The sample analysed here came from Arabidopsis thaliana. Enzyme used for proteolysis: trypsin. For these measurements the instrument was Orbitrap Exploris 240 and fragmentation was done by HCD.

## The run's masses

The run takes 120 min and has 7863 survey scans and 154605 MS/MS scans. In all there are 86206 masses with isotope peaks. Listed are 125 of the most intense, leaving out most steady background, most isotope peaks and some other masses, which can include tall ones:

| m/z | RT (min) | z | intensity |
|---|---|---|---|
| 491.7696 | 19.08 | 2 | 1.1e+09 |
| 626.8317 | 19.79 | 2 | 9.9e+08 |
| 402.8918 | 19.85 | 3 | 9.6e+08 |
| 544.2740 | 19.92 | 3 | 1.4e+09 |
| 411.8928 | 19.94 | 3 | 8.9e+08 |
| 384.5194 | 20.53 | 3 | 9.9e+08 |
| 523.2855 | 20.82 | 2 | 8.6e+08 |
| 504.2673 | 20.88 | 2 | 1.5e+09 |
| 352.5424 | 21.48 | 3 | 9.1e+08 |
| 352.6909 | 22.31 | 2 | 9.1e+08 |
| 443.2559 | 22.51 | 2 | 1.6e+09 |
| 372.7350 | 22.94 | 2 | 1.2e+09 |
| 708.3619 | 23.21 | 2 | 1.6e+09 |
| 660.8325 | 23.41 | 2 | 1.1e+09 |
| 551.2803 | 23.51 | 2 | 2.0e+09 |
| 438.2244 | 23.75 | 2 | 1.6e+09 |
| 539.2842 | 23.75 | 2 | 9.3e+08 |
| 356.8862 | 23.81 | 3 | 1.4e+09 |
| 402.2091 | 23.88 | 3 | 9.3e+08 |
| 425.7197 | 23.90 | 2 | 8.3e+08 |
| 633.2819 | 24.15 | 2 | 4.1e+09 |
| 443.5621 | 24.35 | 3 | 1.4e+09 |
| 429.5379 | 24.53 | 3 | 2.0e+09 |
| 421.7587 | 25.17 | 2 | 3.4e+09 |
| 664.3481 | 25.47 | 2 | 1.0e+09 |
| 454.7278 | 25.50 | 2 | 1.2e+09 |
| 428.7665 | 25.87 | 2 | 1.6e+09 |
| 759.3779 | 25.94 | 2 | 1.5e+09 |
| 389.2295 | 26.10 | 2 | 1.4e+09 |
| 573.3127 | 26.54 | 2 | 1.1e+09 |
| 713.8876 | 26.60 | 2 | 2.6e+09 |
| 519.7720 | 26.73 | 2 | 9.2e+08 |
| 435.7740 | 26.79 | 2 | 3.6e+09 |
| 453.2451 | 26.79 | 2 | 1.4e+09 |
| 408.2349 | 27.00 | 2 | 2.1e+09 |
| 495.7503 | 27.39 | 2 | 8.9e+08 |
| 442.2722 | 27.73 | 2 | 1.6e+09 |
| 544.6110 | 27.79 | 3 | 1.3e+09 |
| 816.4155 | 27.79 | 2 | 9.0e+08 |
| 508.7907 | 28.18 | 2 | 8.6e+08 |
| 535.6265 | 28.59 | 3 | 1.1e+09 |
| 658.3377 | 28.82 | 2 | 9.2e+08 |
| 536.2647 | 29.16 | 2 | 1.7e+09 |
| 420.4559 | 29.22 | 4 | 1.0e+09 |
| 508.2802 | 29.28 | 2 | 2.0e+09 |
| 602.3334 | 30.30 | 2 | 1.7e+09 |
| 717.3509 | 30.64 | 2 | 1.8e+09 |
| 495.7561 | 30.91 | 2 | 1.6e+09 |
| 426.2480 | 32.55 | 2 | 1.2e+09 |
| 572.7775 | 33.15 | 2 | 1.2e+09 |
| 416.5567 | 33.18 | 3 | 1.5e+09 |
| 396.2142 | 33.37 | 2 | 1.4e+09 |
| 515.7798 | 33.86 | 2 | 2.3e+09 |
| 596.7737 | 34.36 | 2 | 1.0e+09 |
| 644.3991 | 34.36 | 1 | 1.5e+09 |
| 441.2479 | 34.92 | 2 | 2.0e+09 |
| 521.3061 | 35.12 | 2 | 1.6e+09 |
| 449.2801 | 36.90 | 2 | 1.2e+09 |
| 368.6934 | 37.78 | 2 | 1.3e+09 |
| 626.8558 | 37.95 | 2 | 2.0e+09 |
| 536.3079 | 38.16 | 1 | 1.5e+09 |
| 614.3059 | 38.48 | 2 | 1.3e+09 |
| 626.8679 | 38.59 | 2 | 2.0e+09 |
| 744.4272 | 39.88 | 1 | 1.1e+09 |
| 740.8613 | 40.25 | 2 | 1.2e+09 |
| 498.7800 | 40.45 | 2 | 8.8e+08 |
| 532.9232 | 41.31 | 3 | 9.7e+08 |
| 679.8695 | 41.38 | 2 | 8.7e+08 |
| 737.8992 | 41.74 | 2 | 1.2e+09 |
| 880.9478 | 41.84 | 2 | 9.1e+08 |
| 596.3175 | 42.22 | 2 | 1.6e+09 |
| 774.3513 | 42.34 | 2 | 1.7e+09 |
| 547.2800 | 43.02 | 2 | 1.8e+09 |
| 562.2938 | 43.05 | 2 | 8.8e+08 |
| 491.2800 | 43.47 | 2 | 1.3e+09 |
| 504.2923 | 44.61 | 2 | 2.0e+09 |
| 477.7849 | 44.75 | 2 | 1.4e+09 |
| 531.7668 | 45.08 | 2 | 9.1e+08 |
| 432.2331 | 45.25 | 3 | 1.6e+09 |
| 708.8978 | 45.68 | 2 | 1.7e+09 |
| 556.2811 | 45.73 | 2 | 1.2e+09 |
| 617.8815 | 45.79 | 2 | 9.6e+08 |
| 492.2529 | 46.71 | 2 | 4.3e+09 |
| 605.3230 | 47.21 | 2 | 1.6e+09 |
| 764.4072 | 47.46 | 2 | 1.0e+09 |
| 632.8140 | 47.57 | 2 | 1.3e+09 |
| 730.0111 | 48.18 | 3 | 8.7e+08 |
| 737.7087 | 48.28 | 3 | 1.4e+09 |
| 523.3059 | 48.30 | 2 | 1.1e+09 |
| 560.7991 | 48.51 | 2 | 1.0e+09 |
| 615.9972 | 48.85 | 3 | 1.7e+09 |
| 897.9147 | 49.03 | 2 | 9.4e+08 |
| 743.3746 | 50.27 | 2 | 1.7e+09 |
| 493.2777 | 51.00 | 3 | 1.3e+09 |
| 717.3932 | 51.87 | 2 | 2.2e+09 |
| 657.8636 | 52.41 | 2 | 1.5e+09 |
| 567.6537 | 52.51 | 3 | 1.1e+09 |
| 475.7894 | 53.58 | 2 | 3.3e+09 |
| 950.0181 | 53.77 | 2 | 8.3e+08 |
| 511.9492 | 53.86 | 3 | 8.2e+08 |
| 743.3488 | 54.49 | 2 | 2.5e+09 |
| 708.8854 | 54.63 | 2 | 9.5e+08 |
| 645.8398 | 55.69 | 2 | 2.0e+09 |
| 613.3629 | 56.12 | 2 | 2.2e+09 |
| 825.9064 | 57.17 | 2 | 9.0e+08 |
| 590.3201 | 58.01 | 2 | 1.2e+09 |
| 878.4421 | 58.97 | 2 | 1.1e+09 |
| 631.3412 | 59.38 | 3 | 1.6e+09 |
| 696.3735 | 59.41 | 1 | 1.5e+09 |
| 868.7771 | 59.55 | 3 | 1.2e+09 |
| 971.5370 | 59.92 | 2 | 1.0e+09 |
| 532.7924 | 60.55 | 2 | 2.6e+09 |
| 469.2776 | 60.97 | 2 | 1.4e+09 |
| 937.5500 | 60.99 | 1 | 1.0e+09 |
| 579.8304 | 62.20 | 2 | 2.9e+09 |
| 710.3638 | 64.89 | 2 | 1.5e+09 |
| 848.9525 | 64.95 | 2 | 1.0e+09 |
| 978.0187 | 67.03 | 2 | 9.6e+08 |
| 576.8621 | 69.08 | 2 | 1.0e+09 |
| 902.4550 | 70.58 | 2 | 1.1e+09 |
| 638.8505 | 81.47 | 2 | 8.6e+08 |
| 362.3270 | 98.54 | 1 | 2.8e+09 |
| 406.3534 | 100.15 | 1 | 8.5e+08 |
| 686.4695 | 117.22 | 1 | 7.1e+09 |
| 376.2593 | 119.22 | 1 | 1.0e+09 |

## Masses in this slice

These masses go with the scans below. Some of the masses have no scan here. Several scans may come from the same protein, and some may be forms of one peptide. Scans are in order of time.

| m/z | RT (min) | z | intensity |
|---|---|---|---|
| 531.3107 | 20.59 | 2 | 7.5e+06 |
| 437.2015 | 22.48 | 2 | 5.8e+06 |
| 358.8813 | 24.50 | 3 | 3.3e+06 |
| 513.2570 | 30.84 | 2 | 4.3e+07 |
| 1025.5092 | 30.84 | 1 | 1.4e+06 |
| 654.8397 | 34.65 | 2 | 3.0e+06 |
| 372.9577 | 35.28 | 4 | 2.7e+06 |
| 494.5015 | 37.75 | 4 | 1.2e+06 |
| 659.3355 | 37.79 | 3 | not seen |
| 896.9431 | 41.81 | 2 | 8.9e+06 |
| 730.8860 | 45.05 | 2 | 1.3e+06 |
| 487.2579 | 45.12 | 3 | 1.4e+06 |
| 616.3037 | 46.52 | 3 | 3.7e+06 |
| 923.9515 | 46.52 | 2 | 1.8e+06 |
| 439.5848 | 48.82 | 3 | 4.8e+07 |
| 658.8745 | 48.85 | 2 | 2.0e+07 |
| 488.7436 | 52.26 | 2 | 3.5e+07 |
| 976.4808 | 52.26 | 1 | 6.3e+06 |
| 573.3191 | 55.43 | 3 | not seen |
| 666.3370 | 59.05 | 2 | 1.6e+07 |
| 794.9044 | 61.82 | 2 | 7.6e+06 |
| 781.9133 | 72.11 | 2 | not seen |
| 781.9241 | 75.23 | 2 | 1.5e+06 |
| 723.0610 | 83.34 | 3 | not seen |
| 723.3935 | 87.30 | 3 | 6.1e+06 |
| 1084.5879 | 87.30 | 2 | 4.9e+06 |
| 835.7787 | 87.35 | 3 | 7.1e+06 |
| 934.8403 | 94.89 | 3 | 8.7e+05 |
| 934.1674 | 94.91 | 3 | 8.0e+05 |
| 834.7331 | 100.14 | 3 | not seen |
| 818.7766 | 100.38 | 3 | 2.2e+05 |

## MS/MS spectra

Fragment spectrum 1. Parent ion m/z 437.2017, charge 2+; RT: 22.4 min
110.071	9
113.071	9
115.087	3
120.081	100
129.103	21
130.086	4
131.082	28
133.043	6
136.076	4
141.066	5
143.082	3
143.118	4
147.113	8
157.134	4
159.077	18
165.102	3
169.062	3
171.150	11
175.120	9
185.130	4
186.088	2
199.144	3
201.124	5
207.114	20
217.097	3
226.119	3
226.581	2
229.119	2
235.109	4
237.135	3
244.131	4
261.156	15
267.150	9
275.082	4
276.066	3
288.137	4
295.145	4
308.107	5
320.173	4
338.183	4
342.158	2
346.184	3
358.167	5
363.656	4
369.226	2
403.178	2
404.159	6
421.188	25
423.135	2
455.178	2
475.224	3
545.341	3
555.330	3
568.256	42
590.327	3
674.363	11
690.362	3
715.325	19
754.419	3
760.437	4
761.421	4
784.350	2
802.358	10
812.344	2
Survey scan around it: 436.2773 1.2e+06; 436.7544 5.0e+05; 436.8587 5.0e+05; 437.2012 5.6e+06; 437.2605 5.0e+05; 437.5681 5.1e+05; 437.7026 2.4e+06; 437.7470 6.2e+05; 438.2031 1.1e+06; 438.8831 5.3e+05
Suggested sequence: ASFFC(+57.02)NK
Assignment confidence: secure, 99%
Could also be: n/a
What each peak is: {"120.081": "F immonium", "568.256": "y4", "131.082": "a2", "421.188": "y3", "129.103": "y1-H2O", "207.114": "internal-SF-CO", "715.325": "y5", "159.077": "b2", "261.156": "y2", "802.358": "y6", "267.150": "internal-FF-CO", "147.113": "y1", "404.159": "y3-NH3", "133.043": "C(cam) immonium", "358.167": "y5^2", "141.066": "b2-H2O", "308.107": "internal-FC(+57.02)", "295.145": "internal-FF", "288.137": "b3-H2O", "130.086": "y1-NH3", "244.131": "y2-NH3", "275.082": "internal-C(+57.02)N", "235.109": "internal-SF", "217.097": "internal-SF-H2O", "455.178": "internal-FFC(+57.02)", "403.178": "y3-H2O", "784.350": "y6-H2O"}

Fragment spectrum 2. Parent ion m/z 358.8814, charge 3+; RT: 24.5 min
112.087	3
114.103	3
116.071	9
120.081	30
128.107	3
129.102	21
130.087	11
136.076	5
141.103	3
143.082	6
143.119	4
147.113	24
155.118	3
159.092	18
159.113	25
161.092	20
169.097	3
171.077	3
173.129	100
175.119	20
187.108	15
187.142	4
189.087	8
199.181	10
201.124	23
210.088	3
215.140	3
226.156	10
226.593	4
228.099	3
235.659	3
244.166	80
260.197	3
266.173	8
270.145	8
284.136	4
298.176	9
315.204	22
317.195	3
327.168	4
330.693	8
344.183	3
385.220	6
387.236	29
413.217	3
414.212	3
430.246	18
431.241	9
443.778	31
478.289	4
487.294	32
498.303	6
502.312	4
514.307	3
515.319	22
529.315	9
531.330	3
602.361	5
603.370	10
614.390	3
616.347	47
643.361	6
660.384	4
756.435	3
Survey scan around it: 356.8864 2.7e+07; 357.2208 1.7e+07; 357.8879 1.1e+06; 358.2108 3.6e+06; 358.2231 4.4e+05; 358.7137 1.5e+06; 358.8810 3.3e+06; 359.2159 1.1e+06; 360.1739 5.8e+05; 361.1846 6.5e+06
Suggested sequence: TSLIESIRR
Assignment confidence: secure, 99%
Could also be: n/a
What each peak is: {"487.294": "y8^2", "443.778": "y7^2", "387.236": "y6^2", "175.119": "y1", "161.092": "a2", "189.087": "b2", "330.693": "y5^2", "266.173": "y4^2", "660.384": "y5", "478.289": "y8-H2O^2", "112.087": "R-NH3 immonium", "514.307": "y4-NH3", "171.077": "b2-H2O", "756.435": "y6-NH3"}

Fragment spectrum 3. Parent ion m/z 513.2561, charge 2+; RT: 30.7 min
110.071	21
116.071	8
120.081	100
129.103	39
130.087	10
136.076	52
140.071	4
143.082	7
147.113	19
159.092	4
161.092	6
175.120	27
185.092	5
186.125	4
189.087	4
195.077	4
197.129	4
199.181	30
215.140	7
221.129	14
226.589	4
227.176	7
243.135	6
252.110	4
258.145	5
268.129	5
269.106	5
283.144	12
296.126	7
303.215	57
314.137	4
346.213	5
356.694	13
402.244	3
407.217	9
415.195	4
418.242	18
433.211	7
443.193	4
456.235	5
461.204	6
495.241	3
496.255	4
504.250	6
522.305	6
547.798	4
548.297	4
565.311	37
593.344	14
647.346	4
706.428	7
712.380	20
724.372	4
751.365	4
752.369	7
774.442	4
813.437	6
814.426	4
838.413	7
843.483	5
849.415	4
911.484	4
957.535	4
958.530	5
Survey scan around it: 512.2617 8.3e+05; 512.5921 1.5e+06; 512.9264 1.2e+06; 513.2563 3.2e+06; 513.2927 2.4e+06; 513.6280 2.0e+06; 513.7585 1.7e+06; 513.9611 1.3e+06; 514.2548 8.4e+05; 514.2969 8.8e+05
Suggested sequence: (-17.03)-QTTFFDKR
Assignment confidence: secure, 99%
Could also be: n/a
What each peak is: {"120.081": "F immonium", "303.215": "y2", "565.311": "y4", "175.120": "y1", "712.380": "y5", "418.242": "y3", "356.694": "y5^2", "407.217": "y6^2", "296.126": "b3-H2O", "433.211": "a4", "504.250": "precursor-H2O^2", "461.204": "b4", "185.092": "a2", "443.193": "b4-H2O", "195.077": "b2-H2O", "314.137": "b3"}

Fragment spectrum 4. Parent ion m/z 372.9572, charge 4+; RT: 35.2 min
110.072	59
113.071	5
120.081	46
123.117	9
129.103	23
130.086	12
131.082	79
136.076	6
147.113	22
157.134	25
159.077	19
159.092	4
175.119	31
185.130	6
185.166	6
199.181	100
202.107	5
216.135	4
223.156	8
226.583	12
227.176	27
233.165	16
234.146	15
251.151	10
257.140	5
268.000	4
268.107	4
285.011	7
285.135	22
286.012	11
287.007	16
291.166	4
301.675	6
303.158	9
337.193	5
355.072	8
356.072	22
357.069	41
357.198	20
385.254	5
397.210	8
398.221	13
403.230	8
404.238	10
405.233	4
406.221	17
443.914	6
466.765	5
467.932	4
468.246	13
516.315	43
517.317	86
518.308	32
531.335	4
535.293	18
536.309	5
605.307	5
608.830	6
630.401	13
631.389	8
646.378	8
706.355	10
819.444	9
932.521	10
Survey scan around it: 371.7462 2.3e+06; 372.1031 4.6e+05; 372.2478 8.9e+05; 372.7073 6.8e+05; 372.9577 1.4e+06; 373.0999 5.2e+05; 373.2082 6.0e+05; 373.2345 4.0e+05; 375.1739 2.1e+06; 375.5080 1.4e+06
Suggested sequence: SALFHLITHAYSK isolated at M+1
Assignment confidence: secure, 99%
Could also be: n/a
What each peak is: {"131.082": "a2", "110.072": "H immonium", "120.081": "F immonium", "129.103": "y1-H2O", "147.113": "y1", "357.198": "y9^3", "159.077": "b2", "535.293": "y9^2", "406.221": "y10^3", "234.146": "y2", "398.221": "internal-LFH", "468.246": "y4", "130.086": "y1-NH3", "706.355": "y6", "932.521": "y8", "303.158": "y5^2", "819.444": "y7", "397.210": "y3", "136.076": "Y immonium", "608.830": "y10^2", "443.914": "y11^3", "466.765": "y8^2", "605.307": "y5", "216.135": "y2-H2O"}

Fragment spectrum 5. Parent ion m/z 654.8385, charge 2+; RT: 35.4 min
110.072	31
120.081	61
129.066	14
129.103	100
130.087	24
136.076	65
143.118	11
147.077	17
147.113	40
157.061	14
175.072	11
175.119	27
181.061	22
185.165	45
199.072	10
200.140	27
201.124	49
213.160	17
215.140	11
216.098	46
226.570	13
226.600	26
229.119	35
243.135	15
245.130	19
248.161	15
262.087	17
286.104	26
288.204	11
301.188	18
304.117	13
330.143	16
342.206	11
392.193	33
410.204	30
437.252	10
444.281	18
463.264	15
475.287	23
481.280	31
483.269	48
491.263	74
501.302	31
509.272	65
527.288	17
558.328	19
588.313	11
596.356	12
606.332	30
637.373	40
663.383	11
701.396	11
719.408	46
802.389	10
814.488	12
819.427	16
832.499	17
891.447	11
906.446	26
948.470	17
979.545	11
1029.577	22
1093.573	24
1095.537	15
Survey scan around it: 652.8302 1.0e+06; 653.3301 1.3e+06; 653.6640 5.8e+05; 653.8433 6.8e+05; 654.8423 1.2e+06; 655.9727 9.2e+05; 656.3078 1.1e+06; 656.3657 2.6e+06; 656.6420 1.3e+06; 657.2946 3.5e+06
Suggested sequence: SQNM(+15.99)ILMGGLTK
Assignment confidence: secure, 99%
Could also be: n/a
What each peak is: {"129.103": "y1-H2O", "216.098": "b2", "719.408": "y7", "147.113": "y1", "606.332": "y6", "1093.573": "y10", "130.087": "y1-NH3", "475.287": "y5", "1029.577": "y10-CH4SO", "832.499": "y8", "330.143": "b3", "248.161": "y2", "814.488": "y8-H2O", "979.545": "y9", "588.313": "y6-H2O", "701.396": "y7-H2O", "199.072": "b2-NH3"}

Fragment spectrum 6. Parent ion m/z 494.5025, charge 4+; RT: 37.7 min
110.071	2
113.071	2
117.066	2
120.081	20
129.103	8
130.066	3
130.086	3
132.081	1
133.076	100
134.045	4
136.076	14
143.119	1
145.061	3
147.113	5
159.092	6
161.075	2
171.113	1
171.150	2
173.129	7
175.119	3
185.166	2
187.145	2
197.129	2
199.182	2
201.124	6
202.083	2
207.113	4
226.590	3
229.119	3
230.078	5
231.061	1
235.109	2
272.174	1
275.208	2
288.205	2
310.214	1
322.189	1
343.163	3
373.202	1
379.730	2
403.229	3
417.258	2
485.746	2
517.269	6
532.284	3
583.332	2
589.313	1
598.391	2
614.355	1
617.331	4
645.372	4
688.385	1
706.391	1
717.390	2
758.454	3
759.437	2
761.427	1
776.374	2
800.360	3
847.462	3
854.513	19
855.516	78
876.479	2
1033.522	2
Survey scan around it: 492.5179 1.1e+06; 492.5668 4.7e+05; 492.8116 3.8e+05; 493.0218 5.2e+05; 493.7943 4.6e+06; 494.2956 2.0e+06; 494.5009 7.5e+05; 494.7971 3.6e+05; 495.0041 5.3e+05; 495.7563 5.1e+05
Suggested sequence: SGSFYSLSLWGKEEEKK
Assignment confidence: probable, 90%
Could also be: n/a
What each peak is: {"120.081": "F immonium", "136.076": "Y immonium", "129.103": "y1-H2O", "517.269": "y8^2", "159.092": "W immonium", "147.113": "y1", "617.331": "y10^2", "145.061": "b2", "130.086": "y1-NH3", "847.462": "y7", "1033.522": "y8", "117.066": "a2", "275.208": "y2", "717.390": "y12^2"}

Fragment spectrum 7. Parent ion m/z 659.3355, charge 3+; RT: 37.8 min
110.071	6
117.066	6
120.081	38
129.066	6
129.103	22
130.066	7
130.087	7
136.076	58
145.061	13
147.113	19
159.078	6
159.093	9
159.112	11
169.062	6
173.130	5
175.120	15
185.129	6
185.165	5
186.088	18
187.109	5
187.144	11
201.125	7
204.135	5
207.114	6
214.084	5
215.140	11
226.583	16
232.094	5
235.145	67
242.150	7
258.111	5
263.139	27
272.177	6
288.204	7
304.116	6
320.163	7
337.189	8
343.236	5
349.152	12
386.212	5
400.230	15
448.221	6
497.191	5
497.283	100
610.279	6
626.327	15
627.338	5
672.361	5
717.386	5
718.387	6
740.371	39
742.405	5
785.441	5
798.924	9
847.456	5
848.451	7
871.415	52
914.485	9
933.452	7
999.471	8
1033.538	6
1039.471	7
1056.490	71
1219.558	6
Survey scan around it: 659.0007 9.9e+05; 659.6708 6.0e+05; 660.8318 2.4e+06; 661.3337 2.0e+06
Suggested sequence: SGSFYSLSLWGKEEEKK isolated at M+1
Assignment confidence: probable, 90%
Could also be: n/a
What each peak is: {"136.076": "Y immonium", "120.081": "F immonium", "129.103": "y1-H2O", "147.113": "y1", "145.061": "b2", "159.093": "W immonium", "798.924": "y13^2", "130.087": "y1-NH3", "117.066": "a2", "1033.538": "y8", "232.094": "b3", "717.386": "y12^2", "847.456": "y7", "214.084": "b3-H2O"}

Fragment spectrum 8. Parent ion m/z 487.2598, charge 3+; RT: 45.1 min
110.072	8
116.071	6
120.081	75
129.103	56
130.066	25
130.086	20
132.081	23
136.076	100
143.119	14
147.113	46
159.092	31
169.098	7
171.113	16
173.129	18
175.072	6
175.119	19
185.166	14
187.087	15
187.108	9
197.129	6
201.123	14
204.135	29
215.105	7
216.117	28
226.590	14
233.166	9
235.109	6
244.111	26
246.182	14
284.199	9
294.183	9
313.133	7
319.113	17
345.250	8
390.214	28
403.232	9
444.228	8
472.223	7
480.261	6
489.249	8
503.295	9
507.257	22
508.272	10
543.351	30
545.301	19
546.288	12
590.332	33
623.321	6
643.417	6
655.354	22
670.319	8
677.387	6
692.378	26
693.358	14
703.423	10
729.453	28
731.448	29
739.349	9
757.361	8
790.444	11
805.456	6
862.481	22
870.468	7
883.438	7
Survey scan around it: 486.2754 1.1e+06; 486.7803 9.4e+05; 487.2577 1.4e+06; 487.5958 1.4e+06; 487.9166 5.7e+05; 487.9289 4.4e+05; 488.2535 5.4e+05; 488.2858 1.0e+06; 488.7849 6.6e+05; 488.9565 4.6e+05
Suggested sequence: KSGSFYSLSLWGK
Assignment confidence: secure, 99%
Could also be: n/a
What each peak is: {"136.076": "Y immonium", "120.081": "F immonium", "129.103": "y1-H2O", "147.113": "y1", "590.332": "y5", "159.092": "W immonium", "204.135": "y2", "390.214": "y3", "507.257": "b5", "130.086": "y1-NH3", "173.129": "internal-SL-CO", "201.123": "internal-SL", "790.444": "y7", "703.423": "y6", "187.108": "y2-NH3", "503.295": "y4", "739.349": "b7-H2O", "757.361": "b7", "489.249": "b5-H2O", "444.228": "internal-SLWG", "670.319": "b6", "235.109": "internal-SF"}

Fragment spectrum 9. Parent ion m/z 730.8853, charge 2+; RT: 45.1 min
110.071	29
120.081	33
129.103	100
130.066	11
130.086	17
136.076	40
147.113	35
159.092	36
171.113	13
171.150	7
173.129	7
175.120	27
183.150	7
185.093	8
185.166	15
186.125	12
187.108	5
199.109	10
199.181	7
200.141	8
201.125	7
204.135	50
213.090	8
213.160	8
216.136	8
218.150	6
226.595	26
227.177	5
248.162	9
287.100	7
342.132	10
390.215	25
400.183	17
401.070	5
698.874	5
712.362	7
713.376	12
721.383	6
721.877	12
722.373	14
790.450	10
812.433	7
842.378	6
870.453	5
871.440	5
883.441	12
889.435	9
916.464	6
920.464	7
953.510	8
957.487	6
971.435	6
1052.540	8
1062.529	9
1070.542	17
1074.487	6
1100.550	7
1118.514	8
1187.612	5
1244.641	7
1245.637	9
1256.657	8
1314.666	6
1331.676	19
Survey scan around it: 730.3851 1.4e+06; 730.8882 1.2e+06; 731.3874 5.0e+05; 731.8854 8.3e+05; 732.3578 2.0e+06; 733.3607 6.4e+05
Suggested sequence: KSGSFYSLSLWGK isolated at M+1
Assignment confidence: secure, 99%
Could also be: n/a
What each peak is: {"129.103": "y1-H2O", "204.135": "y2", "136.076": "Y immonium", "159.092": "W immonium", "147.113": "y1", "120.081": "F immonium", "390.215": "y3", "1331.676": "y12", "1070.542": "b10", "130.086": "y1-NH3", "722.373": "precursor-NH3^2 M+1", "721.877": "precursor-NH3^2", "186.125": "y2-H2O", "790.450": "y7", "199.109": "b2-NH3", "1245.637": "y11 M+1", "1052.540": "b10-H2O", "216.136": "b2", "953.510": "y8", "201.125": "internal-SL", "1244.641": "y11", "173.129": "internal-SL-CO", "721.383": "precursor-H2O^2", "187.108": "y2-NH3", "1187.612": "y10"}

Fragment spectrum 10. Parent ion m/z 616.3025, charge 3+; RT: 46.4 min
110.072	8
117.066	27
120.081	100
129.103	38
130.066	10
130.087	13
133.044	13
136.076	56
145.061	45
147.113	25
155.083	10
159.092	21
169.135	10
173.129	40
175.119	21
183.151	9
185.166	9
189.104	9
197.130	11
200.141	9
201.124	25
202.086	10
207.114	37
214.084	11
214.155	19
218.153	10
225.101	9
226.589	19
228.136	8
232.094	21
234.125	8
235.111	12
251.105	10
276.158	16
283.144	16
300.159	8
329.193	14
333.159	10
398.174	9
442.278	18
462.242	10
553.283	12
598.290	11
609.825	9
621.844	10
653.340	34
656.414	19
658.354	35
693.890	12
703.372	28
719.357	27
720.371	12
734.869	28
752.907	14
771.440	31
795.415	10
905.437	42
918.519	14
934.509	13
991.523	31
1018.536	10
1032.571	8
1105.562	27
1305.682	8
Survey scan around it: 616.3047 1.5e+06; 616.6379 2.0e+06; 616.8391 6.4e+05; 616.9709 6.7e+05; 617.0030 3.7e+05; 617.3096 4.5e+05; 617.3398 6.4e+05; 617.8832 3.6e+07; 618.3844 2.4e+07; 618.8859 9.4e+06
Against scan 6, this peptide measures about 128.10 Da lighter. The peaks in common include scan 6's b2 and y1. Moved by the same mass, divided by the ion's charge: that scan's y7 to 719.357 (y6 here), y8 to 905.437 (y7 here), y10^2 to 553.283 (y9^2 here), y12^2 to 653.340 (y11^2 here).
Suggested sequence: SGSFYSLSLWGKEEEK
Assignment confidence: secure, 99%
Could also be: n/a
What each peak is: {"120.081": "F immonium", "136.076": "Y immonium", "145.061": "b2", "905.437": "y7", "173.129": "internal-SL-CO", "129.103": "y1-H2O", "207.114": "internal-SF-CO", "653.340": "y11^2", "734.869": "y12^2", "117.066": "a2", "719.357": "y6", "1105.562": "y9", "147.113": "y1", "201.124": "internal-SL", "159.092": "W immonium", "232.094": "b3", "276.158": "y2", "130.087": "y1-NH3", "235.111": "internal-SF", "553.283": "y9^2", "214.084": "b3-H2O", "251.105": "internal-YS", "1018.536": "y8", "130.066": "y2-NH3^2", "609.825": "y10^2", "398.174": "internal-SFY", "1305.682": "y11"}

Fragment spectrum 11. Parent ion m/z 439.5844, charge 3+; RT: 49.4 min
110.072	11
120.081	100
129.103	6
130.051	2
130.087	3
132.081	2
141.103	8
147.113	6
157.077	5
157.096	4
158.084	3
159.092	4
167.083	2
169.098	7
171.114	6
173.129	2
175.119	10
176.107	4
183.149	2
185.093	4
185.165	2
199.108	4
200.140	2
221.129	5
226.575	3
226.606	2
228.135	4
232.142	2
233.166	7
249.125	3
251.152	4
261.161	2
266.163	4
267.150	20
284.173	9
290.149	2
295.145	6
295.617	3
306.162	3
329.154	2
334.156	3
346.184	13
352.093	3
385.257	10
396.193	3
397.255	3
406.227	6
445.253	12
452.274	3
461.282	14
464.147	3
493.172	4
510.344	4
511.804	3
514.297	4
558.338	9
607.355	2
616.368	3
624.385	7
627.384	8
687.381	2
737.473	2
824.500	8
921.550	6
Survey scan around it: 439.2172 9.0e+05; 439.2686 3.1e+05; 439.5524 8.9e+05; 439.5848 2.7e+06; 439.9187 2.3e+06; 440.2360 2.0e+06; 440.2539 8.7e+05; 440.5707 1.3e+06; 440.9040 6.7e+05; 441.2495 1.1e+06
Suggested sequence: FFTPSINLLHK
Assignment confidence: secure, 99%
Could also be: n/a
What each peak is: {"120.081": "F immonium", "267.150": "a2", "461.282": "y8^2", "110.072": "H immonium", "284.173": "y2", "824.500": "y7", "624.385": "y5", "129.103": "y1-H2O", "147.113": "y1", "171.114": "internal-TP-CO", "921.550": "y8", "295.145": "b2", "221.129": "internal-FT-CO", "185.093": "internal-PS", "199.108": "internal-TP", "266.163": "y2-H2O", "510.344": "y4", "157.096": "internal-PS-CO", "251.152": "internal-LH", "228.135": "internal-IN", "397.255": "y3", "511.804": "y9^2", "130.087": "y1-NH3", "249.125": "internal-FT", "396.193": "b3", "452.274": "y8-H2O^2", "737.473": "y6", "607.355": "y5-NH3", "200.140": "internal-IN-CO", "167.083": "internal-PS-H2O"}

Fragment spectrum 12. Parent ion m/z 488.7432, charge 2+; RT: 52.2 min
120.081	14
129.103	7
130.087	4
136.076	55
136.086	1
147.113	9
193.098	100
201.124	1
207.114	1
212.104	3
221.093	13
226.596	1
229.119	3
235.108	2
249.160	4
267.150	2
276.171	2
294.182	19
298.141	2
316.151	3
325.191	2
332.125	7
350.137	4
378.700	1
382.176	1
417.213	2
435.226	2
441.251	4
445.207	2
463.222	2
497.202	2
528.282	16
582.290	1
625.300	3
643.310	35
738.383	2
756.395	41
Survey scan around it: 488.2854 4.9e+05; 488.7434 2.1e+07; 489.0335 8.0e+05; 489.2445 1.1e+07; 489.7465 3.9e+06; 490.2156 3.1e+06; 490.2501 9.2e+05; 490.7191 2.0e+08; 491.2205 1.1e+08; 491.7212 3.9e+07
Suggested sequence: GYIDSFFK
Assignment confidence: secure, 99%
Could also be: n/a
What each peak is: {"193.098": "a2", "136.076": "Y immonium", "756.395": "y6", "643.310": "y5", "294.182": "y2", "528.282": "y4", "120.081": "F immonium", "221.093": "b2", "147.113": "y1", "332.125": "internal-DSF-H2O", "129.103": "y1-H2O", "441.251": "y3", "350.137": "internal-DSF", "130.087": "y1-NH3", "316.151": "internal-IDS", "229.119": "internal-ID", "625.300": "y5-H2O", "235.108": "internal-SF", "497.202": "internal-DSFF", "298.141": "internal-IDS-H2O", "276.171": "y2-H2O", "738.383": "y6-H2O", "463.222": "internal-IDSF", "201.124": "internal-ID-CO", "207.114": "internal-SF-CO", "378.700": "y6^2", "382.176": "internal-SFF"}

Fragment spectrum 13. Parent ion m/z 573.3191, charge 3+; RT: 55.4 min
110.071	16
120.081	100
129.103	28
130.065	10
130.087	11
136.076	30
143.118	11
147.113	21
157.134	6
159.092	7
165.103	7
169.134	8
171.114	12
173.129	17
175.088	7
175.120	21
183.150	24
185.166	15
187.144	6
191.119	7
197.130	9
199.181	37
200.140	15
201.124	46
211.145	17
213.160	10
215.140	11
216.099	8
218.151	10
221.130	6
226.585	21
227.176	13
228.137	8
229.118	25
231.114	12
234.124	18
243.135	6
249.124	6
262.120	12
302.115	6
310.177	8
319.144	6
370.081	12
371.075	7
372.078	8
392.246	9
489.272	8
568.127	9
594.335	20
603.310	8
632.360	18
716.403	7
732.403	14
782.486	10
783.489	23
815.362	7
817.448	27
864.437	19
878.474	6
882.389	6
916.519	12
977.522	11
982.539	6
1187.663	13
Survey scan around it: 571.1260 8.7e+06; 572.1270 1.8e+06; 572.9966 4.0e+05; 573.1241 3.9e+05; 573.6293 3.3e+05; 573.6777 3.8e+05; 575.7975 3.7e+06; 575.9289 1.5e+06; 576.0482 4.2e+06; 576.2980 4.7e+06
Suggested sequence: NFGLVPLLTMNNTKR
Assignment confidence: secure, 99%
Could also be: n/a
What each peak is: {"120.081": "F immonium", "175.120": "y1", "594.335": "y10^2", "864.437": "y7", "234.124": "a2", "632.360": "y5", "1187.663": "y10", "262.120": "b2", "977.522": "y8", "489.272": "y8^2", "319.144": "b3", "302.115": "b3-NH3"}

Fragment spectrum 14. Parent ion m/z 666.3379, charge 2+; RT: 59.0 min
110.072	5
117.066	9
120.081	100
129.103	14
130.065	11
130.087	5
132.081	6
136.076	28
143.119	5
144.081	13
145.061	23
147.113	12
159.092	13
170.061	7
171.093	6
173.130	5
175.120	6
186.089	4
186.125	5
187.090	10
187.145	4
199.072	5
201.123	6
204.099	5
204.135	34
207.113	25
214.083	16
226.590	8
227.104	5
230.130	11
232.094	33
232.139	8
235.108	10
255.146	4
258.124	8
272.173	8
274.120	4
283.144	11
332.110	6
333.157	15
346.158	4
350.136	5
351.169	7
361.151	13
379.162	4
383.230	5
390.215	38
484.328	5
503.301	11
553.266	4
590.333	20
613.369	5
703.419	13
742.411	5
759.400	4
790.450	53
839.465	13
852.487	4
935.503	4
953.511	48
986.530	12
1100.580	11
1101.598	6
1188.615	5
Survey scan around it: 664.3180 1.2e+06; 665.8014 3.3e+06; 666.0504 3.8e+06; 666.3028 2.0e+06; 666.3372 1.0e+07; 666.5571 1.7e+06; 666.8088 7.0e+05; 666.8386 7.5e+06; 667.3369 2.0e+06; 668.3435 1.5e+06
Compared with scan 8, this peptide measures about 128.10 Da lighter. Shared peaks include that scan's y1, y2, y3, y4, y5, y6 and y7. Shifted by that mass: that scan's b5 to 379.162 (b4 here).
Suggested sequence: SGSFYSLSLWGK
Assignment confidence: secure, 99%
Could also be: n/a
What each peak is: {"120.081": "F immonium", "790.450": "y7", "953.511": "y8", "390.215": "y3", "204.135": "y2", "232.094": "b3", "136.076": "Y immonium", "207.113": "internal-SF-CO", "145.061": "b2", "590.333": "y5", "214.083": "b3-H2O", "129.103": "y1-H2O", "703.419": "y6", "361.151": "b4-H2O", "159.092": "W immonium", "147.113": "y1", "1100.580": "y9", "503.301": "y4", "235.108": "internal-SF", "117.066": "a2", "351.169": "a4", "201.123": "internal-SL", "130.087": "y1-NH3", "204.099": "a3", "186.125": "y2-H2O", "173.130": "internal-SL-CO", "379.162": "b4", "935.503": "y8-H2O"}

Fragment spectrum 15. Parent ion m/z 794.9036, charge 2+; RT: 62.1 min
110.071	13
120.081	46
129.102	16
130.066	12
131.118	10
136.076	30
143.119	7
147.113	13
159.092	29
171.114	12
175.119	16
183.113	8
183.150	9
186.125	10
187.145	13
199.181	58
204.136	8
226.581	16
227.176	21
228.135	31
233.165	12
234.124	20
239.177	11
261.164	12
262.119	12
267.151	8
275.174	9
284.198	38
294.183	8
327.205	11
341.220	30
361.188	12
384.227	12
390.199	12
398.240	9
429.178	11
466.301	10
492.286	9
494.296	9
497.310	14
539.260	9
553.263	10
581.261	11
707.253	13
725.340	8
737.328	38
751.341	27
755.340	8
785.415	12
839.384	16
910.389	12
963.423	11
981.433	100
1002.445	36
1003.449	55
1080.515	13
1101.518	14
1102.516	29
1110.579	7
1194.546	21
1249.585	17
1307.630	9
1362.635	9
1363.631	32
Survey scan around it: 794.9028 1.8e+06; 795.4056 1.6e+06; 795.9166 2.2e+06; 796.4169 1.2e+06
Suggested sequence: LINFVYNWSYNR
Assignment confidence: secure, 99%
Could also be: n/a
What each peak is: {"199.181": "a2", "120.081": "F immonium", "1002.445": "y7", "136.076": "Y immonium", "341.220": "b3", "159.092": "W immonium", "227.176": "b2", "175.119": "y1", "839.384": "y6", "1101.518": "y8", "361.188": "internal-NFV", "539.260": "y4", "1362.635": "y10", "725.340": "y5"}

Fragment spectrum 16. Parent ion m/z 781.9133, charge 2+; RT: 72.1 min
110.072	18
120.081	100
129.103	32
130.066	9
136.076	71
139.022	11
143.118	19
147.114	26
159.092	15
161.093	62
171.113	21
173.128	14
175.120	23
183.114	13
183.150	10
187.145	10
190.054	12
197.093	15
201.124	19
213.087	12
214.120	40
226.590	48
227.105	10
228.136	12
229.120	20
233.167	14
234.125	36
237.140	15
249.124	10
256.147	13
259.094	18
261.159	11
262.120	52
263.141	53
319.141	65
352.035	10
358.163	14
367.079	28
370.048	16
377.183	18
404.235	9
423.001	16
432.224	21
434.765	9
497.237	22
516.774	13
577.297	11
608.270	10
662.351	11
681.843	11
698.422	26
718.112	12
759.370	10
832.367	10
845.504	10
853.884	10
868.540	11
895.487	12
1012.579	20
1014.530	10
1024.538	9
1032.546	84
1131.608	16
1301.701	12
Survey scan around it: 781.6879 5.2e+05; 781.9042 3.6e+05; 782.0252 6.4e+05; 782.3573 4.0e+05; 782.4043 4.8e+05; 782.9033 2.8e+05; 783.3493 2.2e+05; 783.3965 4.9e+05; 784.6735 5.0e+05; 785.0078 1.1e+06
Suggested sequence: NFGLVPLLTMN(+0.98)NTK
Assignment confidence: uncertain, 40%
Could also be: NFGLVPLLTMNN(+0.98)TK (outside chance, 20%); other (uncertain, 40%)
What each peak is, assuming the first: {"120.081": "F immonium", "1032.546": "y9", "319.141": "b3", "262.120": "b2", "234.125": "a2", "129.103": "y1-H2O", "147.114": "y1", "432.224": "b4", "1131.608": "y10", "516.774": "y9^2", "1301.701": "y12", "608.270": "y5", "1014.530": "y9-H2O"}

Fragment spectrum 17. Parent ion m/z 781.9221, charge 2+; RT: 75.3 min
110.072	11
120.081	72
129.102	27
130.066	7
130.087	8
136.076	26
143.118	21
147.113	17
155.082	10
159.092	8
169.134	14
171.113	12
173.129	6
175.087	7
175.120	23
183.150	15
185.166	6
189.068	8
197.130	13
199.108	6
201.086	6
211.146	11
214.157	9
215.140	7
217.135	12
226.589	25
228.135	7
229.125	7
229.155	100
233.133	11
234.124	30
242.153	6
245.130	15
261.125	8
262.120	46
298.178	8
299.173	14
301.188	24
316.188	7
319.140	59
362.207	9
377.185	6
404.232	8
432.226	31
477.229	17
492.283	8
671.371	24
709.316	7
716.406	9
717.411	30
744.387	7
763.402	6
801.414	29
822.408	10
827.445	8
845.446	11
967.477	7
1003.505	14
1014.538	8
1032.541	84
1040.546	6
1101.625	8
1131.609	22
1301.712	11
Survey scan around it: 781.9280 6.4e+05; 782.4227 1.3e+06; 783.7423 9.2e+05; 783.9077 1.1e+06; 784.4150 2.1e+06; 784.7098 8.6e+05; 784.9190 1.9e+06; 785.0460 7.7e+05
Against scan 13, the neutral mass is about 155.11 Da lighter. Shared peaks include scan 13's b2 and b3. Moved by the same mass: that scan's y7 to 709.316 (y6 here), y8 to 822.408 (y7 here), y10 to 1032.541 (y9 here).
Suggested sequence: NFGLVPLLTMN(+0.98)NTK
Assignment confidence: probable, 90%
Could also be: NFGLVPLLTMNN(+0.98)TK (outside chance, 5%)
What each peak is, assuming the first: {"1032.541": "y9", "120.081": "F immonium", "319.140": "b3", "262.120": "b2", "432.226": "b4", "234.124": "a2", "129.102": "y1-H2O", "1131.609": "y10", "147.113": "y1", "477.229": "y4", "1301.712": "y12", "822.408": "y7", "362.207": "y3", "404.232": "a4", "130.087": "y1-NH3", "1014.538": "y9-H2O", "709.316": "y6"}

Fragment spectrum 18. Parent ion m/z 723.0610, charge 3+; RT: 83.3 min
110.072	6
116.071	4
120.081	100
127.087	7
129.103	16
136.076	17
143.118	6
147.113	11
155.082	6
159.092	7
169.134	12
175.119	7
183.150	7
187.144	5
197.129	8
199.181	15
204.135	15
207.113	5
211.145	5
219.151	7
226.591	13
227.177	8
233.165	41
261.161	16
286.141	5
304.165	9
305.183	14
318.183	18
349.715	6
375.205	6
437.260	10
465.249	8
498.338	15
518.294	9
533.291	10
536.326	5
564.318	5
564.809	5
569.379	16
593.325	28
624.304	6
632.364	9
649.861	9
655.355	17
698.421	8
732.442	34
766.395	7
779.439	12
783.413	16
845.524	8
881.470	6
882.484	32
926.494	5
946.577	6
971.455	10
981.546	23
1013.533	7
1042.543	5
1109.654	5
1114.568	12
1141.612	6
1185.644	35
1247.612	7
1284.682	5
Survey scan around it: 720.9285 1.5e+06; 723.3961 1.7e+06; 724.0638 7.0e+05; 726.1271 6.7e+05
Suggested sequence: IIDGITNGVGITSFFVGEVTK
Assignment confidence: probable, 90%
Could also be: n/a
What each peak is: {"120.081": "F immonium", "129.103": "y1-H2O", "199.181": "a2", "779.439": "y7", "1114.568": "y10", "147.113": "y1", "533.291": "y5", "632.364": "y6", "304.165": "internal-FVG", "227.177": "b2", "1013.533": "y9", "766.395": "b8-H2O", "286.141": "internal-IDG", "926.494": "y8", "1284.682": "y12", "116.071": "y2-NH3^2"}

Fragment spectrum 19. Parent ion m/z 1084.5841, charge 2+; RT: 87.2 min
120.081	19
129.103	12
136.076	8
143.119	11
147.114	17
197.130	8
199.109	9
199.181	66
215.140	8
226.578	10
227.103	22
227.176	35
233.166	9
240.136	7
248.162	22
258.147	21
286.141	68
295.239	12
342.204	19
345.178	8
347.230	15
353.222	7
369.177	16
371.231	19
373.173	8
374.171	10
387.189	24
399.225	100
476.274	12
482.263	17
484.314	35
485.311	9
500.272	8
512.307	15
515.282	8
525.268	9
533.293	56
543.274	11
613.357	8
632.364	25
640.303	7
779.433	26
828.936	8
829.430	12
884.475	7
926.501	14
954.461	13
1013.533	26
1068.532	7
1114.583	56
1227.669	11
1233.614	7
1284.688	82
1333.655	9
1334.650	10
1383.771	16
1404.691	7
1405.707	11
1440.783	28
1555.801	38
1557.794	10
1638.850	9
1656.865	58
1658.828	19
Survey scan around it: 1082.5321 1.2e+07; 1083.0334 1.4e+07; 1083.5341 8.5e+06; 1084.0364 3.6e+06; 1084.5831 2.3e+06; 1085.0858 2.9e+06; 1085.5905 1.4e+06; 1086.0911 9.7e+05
Against scan 18, the neutral mass is about 0.99 Da heavier. Recurring here: scan 18's y1, y5, y6, y7, y8, y9, y10 and y12.
Suggested sequence: IIDGITN(+0.98)GVGITSFFVGEVTK
Assignment confidence: secure, 99%
Could also be: n/a
What each peak is: {"399.225": "b4", "1284.688": "y12", "286.141": "internal-IDG", "199.181": "a2", "1656.865": "y16", "1114.583": "y10", "533.293": "y5", "1555.801": "y15", "484.314": "a5", "227.176": "b2", "1440.783": "y14", "779.433": "y7", "1013.533": "y9", "632.364": "y6", "387.189": "internal-DGIT", "248.162": "y2", "120.081": "F immonium", "342.204": "b3", "371.231": "a4", "147.114": "y1", "1383.771": "y13", "347.230": "y3", "512.307": "b5", "926.501": "y8", "129.103": "y1-H2O", "476.274": "y4", "1227.669": "y11", "1638.850": "y16-H2O", "515.282": "y5-H2O", "613.357": "b6", "828.936": "y16^2", "197.130": "internal-IT-H2O", "373.173": "internal-TN(+0.98)GV", "215.140": "internal-IT", "884.475": "b9"}

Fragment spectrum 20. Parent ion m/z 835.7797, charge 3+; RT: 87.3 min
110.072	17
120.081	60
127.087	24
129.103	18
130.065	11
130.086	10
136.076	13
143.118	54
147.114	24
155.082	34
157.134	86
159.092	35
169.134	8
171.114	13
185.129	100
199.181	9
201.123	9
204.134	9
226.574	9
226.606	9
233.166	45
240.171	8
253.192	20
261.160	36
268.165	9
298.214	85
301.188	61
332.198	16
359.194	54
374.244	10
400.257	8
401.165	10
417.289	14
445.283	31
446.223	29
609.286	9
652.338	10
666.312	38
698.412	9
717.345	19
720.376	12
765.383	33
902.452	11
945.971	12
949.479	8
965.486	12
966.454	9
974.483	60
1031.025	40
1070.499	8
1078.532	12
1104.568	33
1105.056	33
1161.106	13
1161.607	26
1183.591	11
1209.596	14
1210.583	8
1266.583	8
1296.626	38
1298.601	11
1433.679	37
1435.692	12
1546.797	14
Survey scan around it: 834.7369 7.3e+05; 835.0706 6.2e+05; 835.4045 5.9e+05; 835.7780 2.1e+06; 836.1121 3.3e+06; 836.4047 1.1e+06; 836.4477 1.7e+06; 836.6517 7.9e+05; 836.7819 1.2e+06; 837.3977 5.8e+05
Suggested sequence: ALLFLGSGSIIHSMEAIVGYSPDK
Assignment confidence: secure, 99%
Could also be: n/a
What each peak is: {"185.129": "b2", "157.134": "a2", "298.214": "b3", "974.483": "y19^2", "120.081": "F immonium", "359.194": "y3", "143.118": "internal-LG-CO", "233.166": "internal-LF-CO", "1031.025": "y20^2", "666.312": "y6", "1296.626": "y12", "1433.679": "y13", "261.160": "internal-LF", "1104.568": "y21^2", "765.383": "y7", "445.283": "b4", "446.223": "y4", "1161.607": "y22^2 M+1", "147.114": "y1", "717.345": "y13^2", "129.103": "y1-H2O", "110.072": "H immonium", "417.289": "a4", "1209.596": "y11", "1161.106": "y22^2", "136.076": "Y immonium", "171.114": "internal-LG", "965.486": "y19-H2O^2", "945.971": "y18^2", "902.452": "y17^2", "374.244": "internal-LLF", "130.086": "y1-NH3", "201.123": "internal-SI", "609.286": "y5"}

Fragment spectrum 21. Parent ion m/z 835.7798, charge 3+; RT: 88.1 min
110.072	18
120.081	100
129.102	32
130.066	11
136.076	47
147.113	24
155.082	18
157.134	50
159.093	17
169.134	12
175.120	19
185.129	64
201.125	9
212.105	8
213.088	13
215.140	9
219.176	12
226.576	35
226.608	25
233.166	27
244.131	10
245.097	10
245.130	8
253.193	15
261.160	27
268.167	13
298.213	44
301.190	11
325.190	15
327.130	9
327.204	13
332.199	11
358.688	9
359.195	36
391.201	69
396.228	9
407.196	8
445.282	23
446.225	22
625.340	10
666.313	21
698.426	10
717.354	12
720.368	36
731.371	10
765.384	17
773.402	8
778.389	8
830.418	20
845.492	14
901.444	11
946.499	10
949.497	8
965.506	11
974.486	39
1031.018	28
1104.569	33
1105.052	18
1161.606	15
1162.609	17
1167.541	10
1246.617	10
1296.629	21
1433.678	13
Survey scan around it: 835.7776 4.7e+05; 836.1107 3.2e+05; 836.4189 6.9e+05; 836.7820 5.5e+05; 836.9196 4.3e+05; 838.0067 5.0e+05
Same precursor as scan 20. Shared peaks include that scan's y6, y7, y12, y13, y13^2, y19^2, y20^2 and y21^2.
Suggested sequence: ALLFLGSGSIIHSMEAIVGYSPDK
Assignment confidence: secure, 99%
Could also be: n/a
What each peak is: {"120.081": "F immonium", "185.129": "b2", "157.134": "a2", "136.076": "Y immonium", "298.213": "b3", "974.486": "y19^2", "359.195": "y3", "1104.569": "y21^2", "129.102": "y1-H2O", "1031.018": "y20^2", "233.166": "internal-LF-CO", "261.160": "internal-LF", "147.113": "y1", "445.282": "b4", "446.225": "y4", "1296.629": "y12", "666.313": "y6", "830.418": "y15^2", "110.072": "H immonium", "765.384": "y7", "1433.678": "y13", "213.088": "internal-PD", "717.354": "y13^2", "244.131": "y2-H2O", "201.125": "internal-SI", "407.196": "internal-VGYS", "949.497": "y9"}

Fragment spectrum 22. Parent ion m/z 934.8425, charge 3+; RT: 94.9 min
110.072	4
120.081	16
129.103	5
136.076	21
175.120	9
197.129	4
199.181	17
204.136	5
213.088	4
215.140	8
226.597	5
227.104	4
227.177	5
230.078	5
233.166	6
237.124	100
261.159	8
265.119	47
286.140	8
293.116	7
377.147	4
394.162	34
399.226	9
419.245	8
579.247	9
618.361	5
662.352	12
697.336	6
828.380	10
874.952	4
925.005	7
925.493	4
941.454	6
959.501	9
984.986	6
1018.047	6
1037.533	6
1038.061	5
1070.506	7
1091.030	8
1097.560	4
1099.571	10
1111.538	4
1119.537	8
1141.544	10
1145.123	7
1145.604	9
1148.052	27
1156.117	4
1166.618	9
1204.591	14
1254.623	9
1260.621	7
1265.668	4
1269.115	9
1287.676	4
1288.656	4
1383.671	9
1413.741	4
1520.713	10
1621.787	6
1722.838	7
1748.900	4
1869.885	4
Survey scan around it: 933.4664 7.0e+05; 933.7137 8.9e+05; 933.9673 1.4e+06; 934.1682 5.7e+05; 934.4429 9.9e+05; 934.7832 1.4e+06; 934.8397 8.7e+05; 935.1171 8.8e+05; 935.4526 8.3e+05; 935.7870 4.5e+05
Suggested sequence: IIDGITNGVGITSFFVGEVTKYIGGSR isolated at M+2
Assignment confidence: uncertain, 50%
Could also be: IIDGITN(+0.98)GVGITSFFVGEVTKYIGGSR isolated at M+1 (outside chance, 15%); other (outside chance, 35%)
What each peak is, assuming the first: {"136.076": "Y immonium", "199.181": "a2", "120.081": "F immonium", "959.501": "y18^2", "175.120": "y1", "1166.618": "y11", "399.226": "b4", "1037.533": "y20^2", "227.177": "b2", "1287.676": "y25^2", "1265.668": "y12"}

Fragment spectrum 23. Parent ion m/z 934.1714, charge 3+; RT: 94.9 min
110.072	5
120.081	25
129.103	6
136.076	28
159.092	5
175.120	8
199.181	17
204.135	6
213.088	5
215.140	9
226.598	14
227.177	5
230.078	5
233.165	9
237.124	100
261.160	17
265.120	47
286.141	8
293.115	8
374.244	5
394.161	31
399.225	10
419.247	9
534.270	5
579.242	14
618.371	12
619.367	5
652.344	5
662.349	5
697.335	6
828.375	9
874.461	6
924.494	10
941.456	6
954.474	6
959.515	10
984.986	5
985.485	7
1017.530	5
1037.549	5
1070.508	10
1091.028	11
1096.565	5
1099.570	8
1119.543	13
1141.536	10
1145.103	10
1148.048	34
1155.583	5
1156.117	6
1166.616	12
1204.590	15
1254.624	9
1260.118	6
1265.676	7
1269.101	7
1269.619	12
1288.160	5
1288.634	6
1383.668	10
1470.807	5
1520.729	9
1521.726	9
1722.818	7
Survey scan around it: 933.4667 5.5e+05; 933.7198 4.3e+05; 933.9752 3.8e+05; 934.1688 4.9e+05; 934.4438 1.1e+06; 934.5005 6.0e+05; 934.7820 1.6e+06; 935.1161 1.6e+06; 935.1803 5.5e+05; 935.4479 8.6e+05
Against scan 18, this peptide measures about 633.33 Da heavier. The peaks in common include that scan's b2. Moved by the same mass: scan 18's y5 to 1166.616 (y11 here), y6 to 1265.676 (y12 here).
Suggested sequence: IIDGITNGVGITSFFVGEVTKYIGGSR
Assignment confidence: probable, 90%
Could also be: n/a
What each peak is: {"136.076": "Y immonium", "120.081": "F immonium", "199.181": "a2", "1166.616": "y11", "399.225": "b4", "1145.103": "y22^2", "959.515": "y18^2", "175.120": "y1", "286.141": "internal-IDG", "1265.676": "y12", "874.461": "y16^2", "1037.549": "y20^2", "652.344": "y6", "227.177": "b2"}
Another precursor seems to contribute: TYELGGPDVFTTHELAEIMYDMIR, 3+, precursor 934.46. Ions: b2 265.120, b3 394.161, y3 419.247, y4 534.270, y5 697.335, y6 828.375, y7 941.456, y8 1070.508, y9 1141.536, y10 1254.624, y11 1383.668, y12 1520.729, y14 1722.818

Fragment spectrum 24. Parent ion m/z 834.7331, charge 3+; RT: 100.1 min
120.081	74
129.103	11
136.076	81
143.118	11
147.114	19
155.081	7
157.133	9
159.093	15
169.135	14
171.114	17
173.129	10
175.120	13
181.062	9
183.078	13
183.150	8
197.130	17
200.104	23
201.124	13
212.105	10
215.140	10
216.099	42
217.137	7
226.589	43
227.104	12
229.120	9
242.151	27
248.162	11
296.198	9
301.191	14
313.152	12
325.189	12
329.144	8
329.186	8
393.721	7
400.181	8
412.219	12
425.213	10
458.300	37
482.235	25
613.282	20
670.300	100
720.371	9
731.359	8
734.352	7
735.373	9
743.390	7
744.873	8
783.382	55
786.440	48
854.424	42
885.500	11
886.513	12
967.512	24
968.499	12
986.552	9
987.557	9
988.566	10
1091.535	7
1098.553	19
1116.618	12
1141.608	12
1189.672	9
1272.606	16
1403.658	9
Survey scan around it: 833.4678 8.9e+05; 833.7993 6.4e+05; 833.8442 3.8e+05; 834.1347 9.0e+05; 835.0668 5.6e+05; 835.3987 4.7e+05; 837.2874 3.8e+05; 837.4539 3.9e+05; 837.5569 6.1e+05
Suggested sequence: GLAYSTMSQLGYMMLALGMGSYR isolated at M+1
Assignment confidence: secure, 99%
Could also be: n/a
What each peak is: {"670.300": "y6", "136.076": "Y immonium", "783.382": "y7", "854.424": "y8", "216.099": "internal-SQ", "242.151": "b3", "482.235": "y4", "967.512": "y9", "613.282": "y5", "1098.553": "y10", "171.114": "b2", "1272.606": "b12", "175.120": "y1", "143.118": "a2", "425.213": "y3", "1403.658": "b13", "329.186": "internal-SQL", "1091.535": "b11-H2O"}

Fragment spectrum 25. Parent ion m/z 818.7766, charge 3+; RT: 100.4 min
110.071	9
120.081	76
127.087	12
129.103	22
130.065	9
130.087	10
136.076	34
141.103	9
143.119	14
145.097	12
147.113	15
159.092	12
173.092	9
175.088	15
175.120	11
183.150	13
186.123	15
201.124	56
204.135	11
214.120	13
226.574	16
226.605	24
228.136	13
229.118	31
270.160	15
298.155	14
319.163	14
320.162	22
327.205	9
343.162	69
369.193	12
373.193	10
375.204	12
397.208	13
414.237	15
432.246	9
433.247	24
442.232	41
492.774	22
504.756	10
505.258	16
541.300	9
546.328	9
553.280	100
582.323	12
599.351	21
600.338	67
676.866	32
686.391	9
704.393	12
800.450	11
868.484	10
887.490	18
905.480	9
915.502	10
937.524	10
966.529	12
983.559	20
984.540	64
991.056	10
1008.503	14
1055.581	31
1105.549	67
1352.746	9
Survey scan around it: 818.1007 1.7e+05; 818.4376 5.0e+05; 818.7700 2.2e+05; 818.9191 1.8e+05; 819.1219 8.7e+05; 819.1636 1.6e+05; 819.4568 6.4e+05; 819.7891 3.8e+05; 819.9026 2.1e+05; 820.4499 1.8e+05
Suggested sequence: TAFLIGTLSLC(+57.02)GIPPLAC(+57.02)FWSK isolated at M+2
Assignment confidence: probable, 90%
Could also be: n/a
What each peak is: {"553.280": "y9^2", "120.081": "F immonium", "1105.549": "y9", "433.247": "b4", "129.103": "y1-H2O", "320.162": "b3", "505.258": "y8^2 M+1", "147.113": "y1", "1008.503": "y8", "145.097": "a2", "704.393": "b7", "159.092": "W immonium", "504.756": "y8^2", "130.087": "y1-NH3", "686.391": "b7-H2O", "546.328": "b5", "173.092": "b2"}

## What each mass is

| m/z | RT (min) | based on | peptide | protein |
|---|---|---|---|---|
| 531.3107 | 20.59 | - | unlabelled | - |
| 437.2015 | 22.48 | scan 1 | ASFFC(+57.02)NK | ndhF |
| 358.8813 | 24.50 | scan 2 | TSLIESIRR | ndhF |
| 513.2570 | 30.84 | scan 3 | (-17.03)-QTTFFDKR | ndhF |
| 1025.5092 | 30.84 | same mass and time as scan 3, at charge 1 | (-17.03)-QTTFFDKR | ndhF |
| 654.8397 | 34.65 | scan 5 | SQNM(+15.99)ILMGGLTK | ndhF |
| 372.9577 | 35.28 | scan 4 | SALFHLITHAYSK isolated at M+1 | ndhF |
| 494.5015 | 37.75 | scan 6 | SGSFYSLSLWGKEEEKK | ndhF |
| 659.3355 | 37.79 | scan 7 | SGSFYSLSLWGKEEEKK isolated at M+1 | ndhF |
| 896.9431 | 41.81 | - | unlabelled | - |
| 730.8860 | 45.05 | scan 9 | KSGSFYSLSLWGK isolated at M+1 | ndhF |
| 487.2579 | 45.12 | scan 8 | KSGSFYSLSLWGK | ndhF |
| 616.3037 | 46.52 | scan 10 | SGSFYSLSLWGKEEEK | ndhF |
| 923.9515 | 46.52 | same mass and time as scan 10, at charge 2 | SGSFYSLSLWGKEEEK | ndhF |
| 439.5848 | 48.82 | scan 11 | FFTPSINLLHK | ndhF |
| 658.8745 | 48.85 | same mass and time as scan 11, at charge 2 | FFTPSINLLHK | ndhF |
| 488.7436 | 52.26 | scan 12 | GYIDSFFK | ndhF |
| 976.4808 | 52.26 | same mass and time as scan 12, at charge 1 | GYIDSFFK | ndhF |
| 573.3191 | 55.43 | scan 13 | NFGLVPLLTMNNTKR | ndhF |
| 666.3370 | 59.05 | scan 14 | SGSFYSLSLWGK | ndhF |
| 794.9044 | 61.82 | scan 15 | LINFVYNWSYNR | ndhF |
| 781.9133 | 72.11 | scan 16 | NFGLVPLLTMN(+0.98)NTK (only a guess) | ndhF, if the peptide is right |
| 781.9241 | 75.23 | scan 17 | NFGLVPLLTMN(+0.98)NTK (site uncertain) | ndhF |
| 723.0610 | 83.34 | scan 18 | IIDGITNGVGITSFFVGEVTK | ndhF |
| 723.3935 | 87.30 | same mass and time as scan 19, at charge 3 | IIDGITN(+0.98)GVGITSFFVGEVTK | ndhF |
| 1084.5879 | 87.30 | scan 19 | IIDGITN(+0.98)GVGITSFFVGEVTK | ndhF |
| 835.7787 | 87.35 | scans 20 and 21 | ALLFLGSGSIIHSMEAIVGYSPDK | ndhF |
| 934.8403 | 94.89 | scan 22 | IIDGITNGVGITSFFVGEVTKYIGGSR isolated at M+2 (uncertain) | ndhF, if the peptide is right |
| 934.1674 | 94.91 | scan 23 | IIDGITNGVGITSFFVGEVTKYIGGSR | ndhF |
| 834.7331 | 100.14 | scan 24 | GLAYSTMSQLGYMMLALGMGSYR isolated at M+1 | ndhF |
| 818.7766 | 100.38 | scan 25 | TAFLIGTLSLC(+57.02)GIPPLAC(+57.02)FWSK isolated at M+2 | ndhF |

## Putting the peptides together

- Scans 1, 2, 3, 4, 5, 6, 7, 8, 9, 10, 11, 12, 13, 14, 15, 17, 18, 19, 20, 21, 23, 24 and 25: 19 peptides of NAD(P)H-quinone oxidoreductase subunit 5, chloroplastic (ndhF, P56752). These scans cover residues 318-389, 396-417, 469-486, 490-511, 581-591, 653-681 and 685-719 of its 746 residues. Scans 16 and 22 may belong here too.